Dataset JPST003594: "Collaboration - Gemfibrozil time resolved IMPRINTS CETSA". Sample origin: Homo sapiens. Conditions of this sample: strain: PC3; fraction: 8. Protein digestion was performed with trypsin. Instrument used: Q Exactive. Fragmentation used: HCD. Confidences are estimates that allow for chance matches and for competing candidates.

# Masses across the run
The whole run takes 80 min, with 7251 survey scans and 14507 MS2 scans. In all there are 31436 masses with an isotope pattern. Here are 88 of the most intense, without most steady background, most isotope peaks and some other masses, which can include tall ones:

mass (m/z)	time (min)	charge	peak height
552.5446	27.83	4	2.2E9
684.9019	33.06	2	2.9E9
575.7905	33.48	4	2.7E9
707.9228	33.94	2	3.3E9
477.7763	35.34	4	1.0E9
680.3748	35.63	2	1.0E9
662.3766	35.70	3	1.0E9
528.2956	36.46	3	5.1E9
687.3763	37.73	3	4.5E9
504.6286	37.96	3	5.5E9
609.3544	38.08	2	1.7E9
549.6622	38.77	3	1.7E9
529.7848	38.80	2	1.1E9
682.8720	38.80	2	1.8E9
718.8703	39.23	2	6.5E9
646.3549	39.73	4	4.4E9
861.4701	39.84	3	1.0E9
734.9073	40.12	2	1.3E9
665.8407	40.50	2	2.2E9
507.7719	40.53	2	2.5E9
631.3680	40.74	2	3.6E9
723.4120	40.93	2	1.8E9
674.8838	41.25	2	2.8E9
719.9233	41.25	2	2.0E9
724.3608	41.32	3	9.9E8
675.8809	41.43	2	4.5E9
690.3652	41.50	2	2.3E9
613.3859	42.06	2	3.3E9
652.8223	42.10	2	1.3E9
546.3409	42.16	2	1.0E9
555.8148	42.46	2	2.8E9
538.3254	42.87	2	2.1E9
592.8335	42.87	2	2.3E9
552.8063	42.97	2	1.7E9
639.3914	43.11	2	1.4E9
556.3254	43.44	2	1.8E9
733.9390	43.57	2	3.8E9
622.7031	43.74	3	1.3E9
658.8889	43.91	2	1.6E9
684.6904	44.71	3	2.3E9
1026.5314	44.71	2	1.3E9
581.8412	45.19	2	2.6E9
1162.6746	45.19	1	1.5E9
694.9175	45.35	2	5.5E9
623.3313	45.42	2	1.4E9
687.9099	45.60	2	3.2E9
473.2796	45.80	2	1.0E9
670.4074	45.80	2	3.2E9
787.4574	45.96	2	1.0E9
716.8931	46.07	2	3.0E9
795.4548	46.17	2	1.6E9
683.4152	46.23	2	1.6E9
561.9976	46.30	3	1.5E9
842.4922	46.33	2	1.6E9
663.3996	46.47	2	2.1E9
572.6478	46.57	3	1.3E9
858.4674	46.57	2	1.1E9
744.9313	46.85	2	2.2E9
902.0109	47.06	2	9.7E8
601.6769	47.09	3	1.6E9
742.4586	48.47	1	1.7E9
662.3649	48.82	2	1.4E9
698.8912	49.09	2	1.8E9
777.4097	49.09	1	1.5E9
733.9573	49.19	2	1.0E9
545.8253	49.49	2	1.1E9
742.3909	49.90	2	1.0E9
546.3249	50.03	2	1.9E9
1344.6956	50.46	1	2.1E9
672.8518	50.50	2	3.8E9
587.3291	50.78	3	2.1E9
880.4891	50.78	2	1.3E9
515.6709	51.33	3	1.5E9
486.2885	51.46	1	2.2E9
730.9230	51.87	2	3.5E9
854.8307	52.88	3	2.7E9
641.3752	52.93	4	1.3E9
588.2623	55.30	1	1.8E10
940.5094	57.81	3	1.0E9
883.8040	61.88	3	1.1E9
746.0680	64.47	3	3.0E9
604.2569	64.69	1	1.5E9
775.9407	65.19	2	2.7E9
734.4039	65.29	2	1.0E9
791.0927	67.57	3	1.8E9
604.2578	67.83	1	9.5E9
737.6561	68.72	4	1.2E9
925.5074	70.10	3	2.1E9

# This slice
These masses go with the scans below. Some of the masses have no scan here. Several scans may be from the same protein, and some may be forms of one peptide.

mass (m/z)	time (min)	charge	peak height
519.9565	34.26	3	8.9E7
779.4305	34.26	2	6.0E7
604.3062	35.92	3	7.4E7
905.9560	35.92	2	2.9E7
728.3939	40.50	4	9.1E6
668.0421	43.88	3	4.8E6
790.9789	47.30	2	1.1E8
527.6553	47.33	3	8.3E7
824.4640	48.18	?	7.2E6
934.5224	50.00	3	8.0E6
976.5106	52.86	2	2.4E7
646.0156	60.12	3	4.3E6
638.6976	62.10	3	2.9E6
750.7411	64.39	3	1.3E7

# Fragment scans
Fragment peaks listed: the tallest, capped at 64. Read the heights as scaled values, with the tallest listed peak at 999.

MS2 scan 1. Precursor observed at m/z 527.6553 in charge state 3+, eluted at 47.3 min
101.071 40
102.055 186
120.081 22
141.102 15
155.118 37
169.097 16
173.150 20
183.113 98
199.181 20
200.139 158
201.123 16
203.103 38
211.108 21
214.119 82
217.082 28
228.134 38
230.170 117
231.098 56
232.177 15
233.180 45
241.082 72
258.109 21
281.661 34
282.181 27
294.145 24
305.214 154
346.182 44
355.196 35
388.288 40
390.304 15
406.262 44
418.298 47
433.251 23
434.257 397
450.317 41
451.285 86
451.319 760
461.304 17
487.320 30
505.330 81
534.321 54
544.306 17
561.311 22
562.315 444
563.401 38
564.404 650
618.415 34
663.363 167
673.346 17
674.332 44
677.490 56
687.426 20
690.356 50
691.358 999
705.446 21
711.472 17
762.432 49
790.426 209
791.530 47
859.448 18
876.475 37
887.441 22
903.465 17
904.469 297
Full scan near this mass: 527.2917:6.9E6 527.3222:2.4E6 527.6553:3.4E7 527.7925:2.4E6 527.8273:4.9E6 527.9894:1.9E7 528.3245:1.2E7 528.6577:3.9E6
Fragment annotation: b3+ = 691.358 | y1+ = 451.319 | y2+ = 564.404 | b2+ = 562.315 | b1+ = 434.257 | b5+ = 904.469 | b4+ = 790.426 | E immonium = 102.055 | a3+ = 663.363 | int. NI-CO = 200.139 | intact tag = 305.214 | int. VN = 214.119 | y3+ = 677.490 | a2+ = 534.321 | a4+ = 762.432 | y4+ = 791.530 | b3-NH3+ = 674.332 | a1+ = 406.262 | Q immonium = 101.071 | int. NI = 228.134 | a5+ = 876.475 | b5-NH3+ = 887.441 | int. QE = 258.109 | b3-H2O+ = 673.346 | b2-H2O+ = 544.306
First choice: [TMTpro]-EQEVNILK[TMTpro]
Reliability: 0.99
Protein: Myosin-9 (MYH9, P35579)

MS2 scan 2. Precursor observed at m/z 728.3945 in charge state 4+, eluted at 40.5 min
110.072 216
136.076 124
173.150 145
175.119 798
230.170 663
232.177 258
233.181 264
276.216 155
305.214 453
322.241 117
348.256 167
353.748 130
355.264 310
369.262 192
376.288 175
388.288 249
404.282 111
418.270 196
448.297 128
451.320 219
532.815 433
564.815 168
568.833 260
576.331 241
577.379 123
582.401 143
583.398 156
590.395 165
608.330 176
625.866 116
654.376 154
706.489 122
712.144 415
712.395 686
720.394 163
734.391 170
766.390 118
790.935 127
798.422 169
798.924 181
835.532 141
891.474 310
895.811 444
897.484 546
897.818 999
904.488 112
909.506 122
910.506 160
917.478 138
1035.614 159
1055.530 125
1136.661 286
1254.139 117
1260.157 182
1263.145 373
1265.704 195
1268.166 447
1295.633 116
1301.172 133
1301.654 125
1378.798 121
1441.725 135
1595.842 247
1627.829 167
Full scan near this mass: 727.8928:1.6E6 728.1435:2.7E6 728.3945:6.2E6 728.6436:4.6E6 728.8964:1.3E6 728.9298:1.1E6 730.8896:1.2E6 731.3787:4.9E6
Fragment annotation: y1+ = 175.119 | prec-CH4SO++++ iso1 = 712.395 | intact tag = 305.214 | prec-CH4SO++++ = 712.144 | y13++ = 891.474 | y7+ = 1136.661 | y7++ = 568.833 | y11+ = 1595.842 | y4++ = 418.270 | y8+ = 1265.704 | b1++ = 369.262 | y11++ iso1 = 798.924 | b5++ = 608.330 | y11++ = 798.422 | b4++ = 564.815 | b9-NH3+ = 1627.829 | y2-NH3+ = 590.395 | y6+ = 1035.614 | y4+ = 835.532 | y3++ = 353.748 | y3+ = 706.489 | y9+ = 1378.798 | b8++ = 766.390
First choice: [TMTpro]-K[TMTpro]M[Oxidation]EDSVGC[Carbamidomethyl]LETAEEVK[TMTpro]R at M+1
Reliability: 0.99
Protein: Myosin-9 (MYH9, P35579)

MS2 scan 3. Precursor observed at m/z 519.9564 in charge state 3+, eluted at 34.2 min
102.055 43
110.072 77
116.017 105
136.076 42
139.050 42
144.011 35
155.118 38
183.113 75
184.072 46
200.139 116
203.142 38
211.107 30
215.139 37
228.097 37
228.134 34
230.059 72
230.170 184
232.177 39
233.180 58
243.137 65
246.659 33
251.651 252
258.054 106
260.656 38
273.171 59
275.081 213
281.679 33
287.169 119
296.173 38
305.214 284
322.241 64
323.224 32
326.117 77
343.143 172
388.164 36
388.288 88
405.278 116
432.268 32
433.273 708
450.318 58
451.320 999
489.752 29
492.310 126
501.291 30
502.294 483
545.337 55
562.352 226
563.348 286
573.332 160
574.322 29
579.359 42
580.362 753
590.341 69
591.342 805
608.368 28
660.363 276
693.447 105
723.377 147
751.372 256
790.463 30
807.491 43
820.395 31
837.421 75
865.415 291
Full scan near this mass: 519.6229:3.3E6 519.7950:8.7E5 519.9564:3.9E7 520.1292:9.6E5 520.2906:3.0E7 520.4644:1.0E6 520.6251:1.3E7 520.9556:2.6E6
Fragment annotation: y1+ = 451.320 | b3+ = 591.342 | y2+ = 580.362 | b1+ = 433.273 | b2-H2O+ = 502.294 | b5+ = 865.415 | a3+ = 563.348 | intact tag = 305.214 | b4+ = 751.372 | y2-H2O+ = 562.352 | int. C[Carbamidomethyl]N = 275.081 | b3-H2O+ = 573.332 | a4+ = 723.377 | a2+ = 492.310 | int. NL-CO = 200.139 | a1+ = 405.278 | y3+ = 693.447 | a5+ = 837.421 | y4+ = 807.491 | E immonium = 102.055 | int. C[Carbamidomethyl]NL = 388.164 | int. NL = 228.134 | y2-H2O++ = 281.679 | y4-NH3+ = 790.463
First choice: [TMTpro]-QSAC[Carbamidomethyl]NLEK[TMTpro]
Reliability: 0.99
Protein: Myosin-9 (MYH9, P35579)

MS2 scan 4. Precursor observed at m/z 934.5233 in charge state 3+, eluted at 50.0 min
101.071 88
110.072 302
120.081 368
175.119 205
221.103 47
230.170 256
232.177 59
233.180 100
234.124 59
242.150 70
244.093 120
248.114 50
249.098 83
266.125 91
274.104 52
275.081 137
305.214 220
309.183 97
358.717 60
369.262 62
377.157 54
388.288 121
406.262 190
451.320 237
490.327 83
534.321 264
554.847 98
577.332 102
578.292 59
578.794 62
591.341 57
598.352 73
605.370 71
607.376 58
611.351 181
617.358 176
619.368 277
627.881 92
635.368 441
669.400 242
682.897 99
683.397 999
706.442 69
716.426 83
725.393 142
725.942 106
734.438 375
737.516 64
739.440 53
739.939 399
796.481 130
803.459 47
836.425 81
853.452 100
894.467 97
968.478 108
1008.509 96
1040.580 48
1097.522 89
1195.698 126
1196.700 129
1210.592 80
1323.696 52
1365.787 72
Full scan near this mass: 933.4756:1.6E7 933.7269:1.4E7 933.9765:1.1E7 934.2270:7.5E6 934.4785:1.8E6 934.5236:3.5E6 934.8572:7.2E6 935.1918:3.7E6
Fragment annotation: b6++ = 683.397 | b7++ = 739.939 | b5++ = 619.368 | y1+ = 451.320 | intact tag = 305.214 | y2+ = 611.351 | y3+ = 725.393 | b8++ = 796.481 | y5+ = 968.478 | y4+ = 853.452 | b4++ = 554.847 | y6+ = 1097.522 | Q immonium = 101.071 | b3++ = 490.327 | y4-NH3+ = 836.425 | b6+ = 1365.787 | b1+ = 737.516 | b1++ = 369.262 | y8+ = 1323.696
First choice: [TMTpro]-K[TMTpro]LEEEQIILEDQNC[Carbamidomethyl]K[TMTpro]
Reliability: 0.99
Protein: Myosin-9 (MYH9, P35579)

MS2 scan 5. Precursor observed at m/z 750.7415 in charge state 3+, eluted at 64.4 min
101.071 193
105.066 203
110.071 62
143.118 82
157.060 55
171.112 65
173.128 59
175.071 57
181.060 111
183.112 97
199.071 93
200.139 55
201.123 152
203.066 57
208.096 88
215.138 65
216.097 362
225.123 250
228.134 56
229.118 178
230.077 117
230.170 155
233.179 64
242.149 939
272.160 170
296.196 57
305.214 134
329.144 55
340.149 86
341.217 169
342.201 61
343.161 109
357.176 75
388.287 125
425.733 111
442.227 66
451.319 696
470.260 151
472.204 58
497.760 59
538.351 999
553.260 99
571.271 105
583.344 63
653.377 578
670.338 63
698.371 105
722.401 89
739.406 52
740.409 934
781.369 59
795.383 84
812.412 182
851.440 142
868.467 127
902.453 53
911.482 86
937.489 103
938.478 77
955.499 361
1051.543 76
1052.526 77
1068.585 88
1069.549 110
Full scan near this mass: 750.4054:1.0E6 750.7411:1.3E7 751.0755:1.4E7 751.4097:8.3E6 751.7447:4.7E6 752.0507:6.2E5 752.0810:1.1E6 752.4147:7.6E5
Fragment annotation: y2+ = 538.351 | b2+ = 242.149 | y4+ = 740.409 | y1+ = 451.319 | y3+ = 653.377 | int. SQ = 216.097 | y6+ = 955.499 | b2-NH3+ = 225.123 | Q immonium = 101.071 | b7+ = 812.412 | int. VE = 229.118 | int. TGL = 272.160 | b3+ = 341.217 | int. VT = 201.123 | b4+ = 470.260 | y5-NH3+ = 851.440 | intact tag = 305.214 | y5+ = 868.467 | int. DN = 230.077 | y5-H2O++ = 425.733 | b10+ = 1069.549 | int. LDN = 343.161 | b6+ = 698.371 | y6-H2O+ = 937.489 | int. VT-H2O = 183.112 | y4-H2O+ = 722.401 | y7+ = 1068.585 | b8+ = 911.482 | b7-NH3+ = 795.383 | int. GL-CO = 143.118 | y6-NH3+ = 938.478 | b10-NH3+ = 1052.526 | b10-H2O+ = 1051.543 | int. QVE = 357.176 | int. LDNV = 442.227 | int. GL = 171.112 | b5+ = 583.344 | int. VEL = 342.201 | int. VT-CO = 173.128 | int. ELDN = 472.204 | int. SD = 203.066 | int. SD-CO = 175.071 | int. QV = 228.134 | int. DNV = 329.144 | int. QV-CO = 200.139
First choice: LQVELDNVTGLLSQSDSK[TMTpro]
Reliability: 0.99
Protein: Myosin-9 (MYH9, P35579)

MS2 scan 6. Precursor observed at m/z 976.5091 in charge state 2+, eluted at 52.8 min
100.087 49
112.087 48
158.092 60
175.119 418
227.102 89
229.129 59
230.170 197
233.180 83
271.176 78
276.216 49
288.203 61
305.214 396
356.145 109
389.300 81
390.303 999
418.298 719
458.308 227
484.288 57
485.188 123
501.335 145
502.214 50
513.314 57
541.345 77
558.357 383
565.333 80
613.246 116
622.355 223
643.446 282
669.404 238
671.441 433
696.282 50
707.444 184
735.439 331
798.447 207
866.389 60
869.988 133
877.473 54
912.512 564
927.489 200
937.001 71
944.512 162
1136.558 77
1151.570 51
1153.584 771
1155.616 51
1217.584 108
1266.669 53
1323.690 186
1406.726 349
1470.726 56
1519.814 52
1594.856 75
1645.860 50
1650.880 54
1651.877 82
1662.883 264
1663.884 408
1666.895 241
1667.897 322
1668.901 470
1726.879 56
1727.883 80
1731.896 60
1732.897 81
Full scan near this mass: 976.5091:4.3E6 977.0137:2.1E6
Fragment annotation: a1+ = 390.303 | y10-CH4SO+ = 1153.584 | b1+ = 418.298 | b4-CH4SO+ = 671.441 | y1+ = 175.119 | intact tag = 305.214 | b3-CH4SO+ = 558.357 | b4+ = 735.439 | y6-CH4SO+ = 669.404 | y4+ = 458.308 | b3+ = 622.355 | y7-CH4SO+ = 798.447 | y8-CH4SO+ = 927.489 | y12-CH4SO+ = 1323.690 | a4+ = 707.444 | prec-CH4SO++ = 944.512 | b2-CH4SO+ = 501.335 | int. PEEE = 485.188 | int. PEEEQ = 613.246 | int. PEE = 356.145 | y10+ = 1217.584 | b2+ = 565.333 | y2-NH3+ = 271.176 | y5-CH4SO+ = 541.345 | y2+ = 288.203 | y1-NH3+ = 158.092 | y13-CH4SO+ = 1470.726 | y11-CH4SO+ = 1266.669 | b8-CH4SO+ = 1155.616 | R-NH3 immonium = 112.087
First choice: [TMTpro]-IM[Oxidation]GIPEEEQM[Oxidation]GLLR
Reliability: 0.99
Protein: Myosin-9 (MYH9, P35579)

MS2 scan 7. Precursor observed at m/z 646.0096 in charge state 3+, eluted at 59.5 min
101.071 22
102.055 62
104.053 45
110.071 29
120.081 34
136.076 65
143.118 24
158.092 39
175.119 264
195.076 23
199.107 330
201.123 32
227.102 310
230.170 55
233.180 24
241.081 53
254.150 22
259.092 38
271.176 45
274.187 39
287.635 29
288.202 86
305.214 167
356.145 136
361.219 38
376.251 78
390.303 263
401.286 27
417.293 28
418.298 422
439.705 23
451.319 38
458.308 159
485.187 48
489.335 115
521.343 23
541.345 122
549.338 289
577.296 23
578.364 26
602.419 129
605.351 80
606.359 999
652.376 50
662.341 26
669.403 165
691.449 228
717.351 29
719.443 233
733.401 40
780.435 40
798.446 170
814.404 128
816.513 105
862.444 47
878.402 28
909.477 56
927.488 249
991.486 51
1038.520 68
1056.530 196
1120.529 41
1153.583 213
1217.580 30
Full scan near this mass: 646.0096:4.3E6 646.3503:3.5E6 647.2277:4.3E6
Against scan 6, the neutral mass is about 16.00 Da lighter. Recurring here: scan 6's b1+, y1+, y2+, y4+ and y10+. Moved by the same mass: that scan's b2+ to 549.338, b3+ to 606.359, b4+ to 719.443.
Fragment annotation: b3+ = 606.359 | b1+ = 418.298 | int. PE-CO = 199.107 | int. PE = 227.102 | b2+ = 549.338 | y1+ = 175.119 | a1+ = 390.303 | y8-CH4SO+ = 927.488 | b4+ = 719.443 | a4+ = 691.449 | y10-CH4SO+ = 1153.583 | y9-CH4SO+ = 1056.530 | y7-CH4SO+ = 798.446 | intact tag = 305.214 | y6-CH4SO+ = 669.403 | y4+ = 458.308 | int. PEE = 356.145 | y5-CH4SO+ = 541.345 | y2+ = 288.202 | E immonium = 102.055 | int. EE-H2O = 241.081 | y8+ = 991.486 | int. PEEE = 485.187 | y7+ = 862.444 | y2-NH3+ = 271.176 | M immonium = 104.053 | y9+ = 1120.529 | y6+ = 733.401 | y1-NH3+ = 158.092 | int. EE = 259.092 | y10+ = 1217.580 | y3+ = 401.286 | a3+ = 578.364 | a2+ = 521.343 | Q immonium = 101.071
First choice: [TMTpro]-IMGIPEEEQM[Oxidation]GLLR
Reliability: 0.99
Protein: Myosin-9 (MYH9, P35579)
Further peaks fit a co-eluting peptide: [TMTpro]-AILVDLEPGTM[Oxidation]DSVR, charge 3, m/z 646.02; its peaks: y2+ = 274.187 | y3+ = 361.219 | b2+ = 489.335 | b3+ = 602.419 | b5+ = 816.513 | y8+ = 878.402

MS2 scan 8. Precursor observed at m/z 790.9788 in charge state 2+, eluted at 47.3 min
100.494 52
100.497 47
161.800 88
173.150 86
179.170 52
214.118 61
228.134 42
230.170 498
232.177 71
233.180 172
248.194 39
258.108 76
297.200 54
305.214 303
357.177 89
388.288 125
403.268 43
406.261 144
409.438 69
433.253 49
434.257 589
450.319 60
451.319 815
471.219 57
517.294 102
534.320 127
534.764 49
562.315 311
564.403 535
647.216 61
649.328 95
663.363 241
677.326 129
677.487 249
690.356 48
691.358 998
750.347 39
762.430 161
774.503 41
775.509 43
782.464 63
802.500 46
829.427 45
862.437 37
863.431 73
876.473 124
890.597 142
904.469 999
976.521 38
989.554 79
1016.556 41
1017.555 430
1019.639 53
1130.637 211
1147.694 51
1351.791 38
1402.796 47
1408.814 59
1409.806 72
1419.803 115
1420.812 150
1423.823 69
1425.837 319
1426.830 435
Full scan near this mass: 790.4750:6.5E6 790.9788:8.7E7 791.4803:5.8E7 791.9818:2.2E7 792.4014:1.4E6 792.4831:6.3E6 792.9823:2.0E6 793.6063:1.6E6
The same neutral mass as scan 1, at another charge and at about the same time. The peaks in common include that scan's b1+, b2+, b3+, b5+, y1+, y2+ and y3+.
Fragment annotation: b5+ = 904.469 | b3+ = 691.358 | y1+ = 451.319 | b1+ = 434.257 | y2+ = 564.403 | b6+ = 1017.555 | b2+ = 562.315 | intact tag = 305.214 | y3+ = 677.487 | a3+ = 663.363 | b7+ = 1130.637 | a1+ = 406.261 | y5+ = 890.597 | a2+ = 534.320 | a5+ = 876.473 | int. QEV = 357.177 | a6+ = 989.554 | int. QE = 258.108 | prec-NH3++ = 782.464 | int. VN = 214.118 | int. QEVN = 471.219 | y6+ = 1019.639 | y7+ = 1147.694 | int. NI = 228.134 | y4-NH3+ = 774.503
First choice: [TMTpro]-EQEVNILK[TMTpro]
Reliability: 0.99
Protein: Myosin-9 (MYH9, P35579)

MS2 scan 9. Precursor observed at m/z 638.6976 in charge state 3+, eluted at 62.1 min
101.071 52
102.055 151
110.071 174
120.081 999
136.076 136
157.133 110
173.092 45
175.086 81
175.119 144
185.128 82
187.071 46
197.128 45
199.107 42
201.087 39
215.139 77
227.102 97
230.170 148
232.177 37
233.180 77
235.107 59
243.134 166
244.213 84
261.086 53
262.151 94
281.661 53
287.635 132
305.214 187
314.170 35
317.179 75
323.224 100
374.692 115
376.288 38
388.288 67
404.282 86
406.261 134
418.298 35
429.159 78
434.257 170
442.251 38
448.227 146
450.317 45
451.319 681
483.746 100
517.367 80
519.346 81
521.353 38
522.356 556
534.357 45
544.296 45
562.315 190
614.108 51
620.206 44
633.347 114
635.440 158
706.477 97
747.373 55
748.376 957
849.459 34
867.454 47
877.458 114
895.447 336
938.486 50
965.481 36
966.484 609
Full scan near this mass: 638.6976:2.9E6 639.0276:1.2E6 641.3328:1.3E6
Fragment annotation: F immonium = 120.081 | b4+ = 748.376 | y1+ = 451.319 | b6+ = 966.484 | y2+ = 522.356 | b5+ = 895.447 | b2+ = 562.315 | intact tag = 305.214 | b1+ = 434.257 | int. IE = 243.134 | y3+ = 635.440 | E immonium = 102.055 | a1+ = 406.261 | b3+ = 633.347 | int. AI-CO = 157.133 | y4+ = 706.477 | int. AI = 185.128 | int. IE-CO = 215.139 | Q immonium = 101.071 | a6+ = 938.486 | a5+ = 867.454 | int. AD = 187.071 | int. EA-CO = 173.092 | int. EA = 201.087 | int. AIE = 314.170
First choice: [TMTpro]-EQADFAIEALAK[TMTpro]
Reliability: 0.85
Next best: [TMTpro]-EQADFALEALAK[TMTpro] [0.15]
Protein: Myosin-9 (MYH9, P35579) (or a close relative)

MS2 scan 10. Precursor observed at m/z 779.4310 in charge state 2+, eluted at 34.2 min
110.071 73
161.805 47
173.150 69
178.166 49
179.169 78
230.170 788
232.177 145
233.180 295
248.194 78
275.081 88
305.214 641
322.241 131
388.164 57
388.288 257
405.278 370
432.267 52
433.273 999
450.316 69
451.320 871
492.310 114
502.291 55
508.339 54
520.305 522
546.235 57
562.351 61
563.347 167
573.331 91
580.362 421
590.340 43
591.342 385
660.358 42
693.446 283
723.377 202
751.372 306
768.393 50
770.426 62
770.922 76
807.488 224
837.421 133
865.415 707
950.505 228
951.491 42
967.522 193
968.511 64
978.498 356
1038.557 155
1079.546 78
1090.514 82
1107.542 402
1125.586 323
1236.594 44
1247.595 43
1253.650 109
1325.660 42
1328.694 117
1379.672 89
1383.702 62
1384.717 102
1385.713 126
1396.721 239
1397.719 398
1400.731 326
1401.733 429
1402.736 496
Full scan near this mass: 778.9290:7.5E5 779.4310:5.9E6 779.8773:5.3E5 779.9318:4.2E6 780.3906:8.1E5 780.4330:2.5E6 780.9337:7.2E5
The same neutral mass as scan 3, at another charge and at about the same time. Shared peaks include scan 3's b1+, b3+, b4+, b5+, y1+, y2+, y3+ and y4+.
Fragment annotation: b1+ = 433.273 | y1+ = 451.320 | b5+ = 865.415 | intact tag = 305.214 | b2+ = 520.305 | y2+ = 580.362 | b7+ = 1107.542 | b3+ = 591.342 | a1+ = 405.278 | b6+ = 978.498 | y7+ = 1125.586 | b4+ = 751.372 | y3+ = 693.446 | a6+ = 950.505 | y4+ = 807.488 | a4+ = 723.377 | y5+ = 967.522 | a3+ = 563.347 | y6+ = 1038.557 | a5+ = 837.421 | a2+ = 492.310 | b3-H2O+ = 573.331 | int. C[Carbamidomethyl]N = 275.081 | b7-NH3+ = 1090.514 | a7+ = 1079.546 | prec-NH3++ = 770.922 | prec-H2O++ = 770.426 | y2-H2O+ = 562.351 | int. C[Carbamidomethyl]NL = 388.164 | b2-H2O+ = 502.291
First choice: [TMTpro]-QSAC[Carbamidomethyl]NLEK[TMTpro]
Reliability: 0.99
Protein: Myosin-9 (MYH9, P35579)

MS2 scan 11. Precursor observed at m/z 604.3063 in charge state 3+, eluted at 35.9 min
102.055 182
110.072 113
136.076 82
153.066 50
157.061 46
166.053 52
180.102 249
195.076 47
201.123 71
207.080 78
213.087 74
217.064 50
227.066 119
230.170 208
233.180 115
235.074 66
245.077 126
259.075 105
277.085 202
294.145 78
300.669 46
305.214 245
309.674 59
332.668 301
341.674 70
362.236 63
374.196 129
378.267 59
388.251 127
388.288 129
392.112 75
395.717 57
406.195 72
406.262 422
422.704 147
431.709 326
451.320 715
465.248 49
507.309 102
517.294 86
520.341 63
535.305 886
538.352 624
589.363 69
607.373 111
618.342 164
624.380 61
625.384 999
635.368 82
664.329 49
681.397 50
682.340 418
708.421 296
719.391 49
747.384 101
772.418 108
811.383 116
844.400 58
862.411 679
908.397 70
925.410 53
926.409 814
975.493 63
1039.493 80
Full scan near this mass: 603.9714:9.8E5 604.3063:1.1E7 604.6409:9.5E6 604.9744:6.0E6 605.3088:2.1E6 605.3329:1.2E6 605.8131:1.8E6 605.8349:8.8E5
Fragment annotation: y3+ = 625.384 | b2+ = 535.305 | b5+ = 926.409 | y1+ = 451.320 | b5-CH4SO+ = 862.411 | y2+ = 538.352 | b1+ = 406.262 | b3+ = 682.340 | y4-CH4SO+ = 708.421 | intact tag = 305.214 | int. EM[Oxidation] = 277.085 | E immonium = 102.055 | b3-CH4SO+ = 618.342 | int. ED = 245.077 | int. ED-H2O = 227.066 | b4+ = 811.383 | y3-H2O+ = 607.373 | y4+ = 772.418 | int. EM[Oxidation]-H2O = 259.075 | a2+ = 507.309 | b4-CH4SO+ = 747.384 | b2-H2O+ = 517.294 | b6+ = 1039.493 | int. M[Oxidation]S-CO = 207.080 | int. M[Oxidation]ED = 392.112 | b5-H2O+ = 908.397 | int. M[Oxidation]S = 235.074 | b6-CH4SO+ = 975.493 | y2-H2O+ = 520.341 | a1+ = 378.267 | int. M[Oxidation]S-H2O = 217.064 | b3-H2O+ = 664.329
First choice: [TMTpro]-TEM[Oxidation]EDLM[Oxidation]SSK[TMTpro]
Reliability: 0.99
Protein: Myosin-9 (MYH9, P35579)

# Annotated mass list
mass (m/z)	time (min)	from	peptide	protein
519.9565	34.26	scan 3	[TMTpro]-QSAC[Carbamidomethyl]NLEK[TMTpro]	MYH9
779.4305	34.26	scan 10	[TMTpro]-QSAC[Carbamidomethyl]NLEK[TMTpro]	MYH9
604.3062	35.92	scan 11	[TMTpro]-TEM[Oxidation]EDLM[Oxidation]SSK[TMTpro]	MYH9
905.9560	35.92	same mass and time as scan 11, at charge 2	[TMTpro]-TEM[Oxidation]EDLM[Oxidation]SSK[TMTpro]	MYH9
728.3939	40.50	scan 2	[TMTpro]-K[TMTpro]M[Oxidation]EDSVGC[Carbamidomethyl]LETAEEVK[TMTpro]R at M+1	MYH9
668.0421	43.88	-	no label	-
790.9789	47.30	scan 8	[TMTpro]-EQEVNILK[TMTpro]	MYH9
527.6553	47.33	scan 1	[TMTpro]-EQEVNILK[TMTpro]	MYH9
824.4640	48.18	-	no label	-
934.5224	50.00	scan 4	[TMTpro]-K[TMTpro]LEEEQIILEDQNC[Carbamidomethyl]K[TMTpro]	MYH9
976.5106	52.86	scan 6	[TMTpro]-IM[Oxidation]GIPEEEQM[Oxidation]GLLR	MYH9
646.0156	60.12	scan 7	[TMTpro]-IMGIPEEEQM[Oxidation]GLLR	MYH9
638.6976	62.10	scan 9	[TMTpro]-EQADFAIEALAK[TMTpro]	MYH9 (or a close relative)
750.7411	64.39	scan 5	LQVELDNVTGLLSQSDSK[TMTpro]	MYH9

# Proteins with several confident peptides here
- Scans 1, 2, 3, 4, 5, 6, 7, 8, 9, 10 and 11: 8 peptides of Myosin-9 (MYH9, P35579). These scans cover residues 328-341, 408-419, 975-989, 1166-1173, 1278-1295, 1372-1388, 1434-1441 and 1504-1513 of its 1960 residues. 1 of the peptides could also come from a close relative.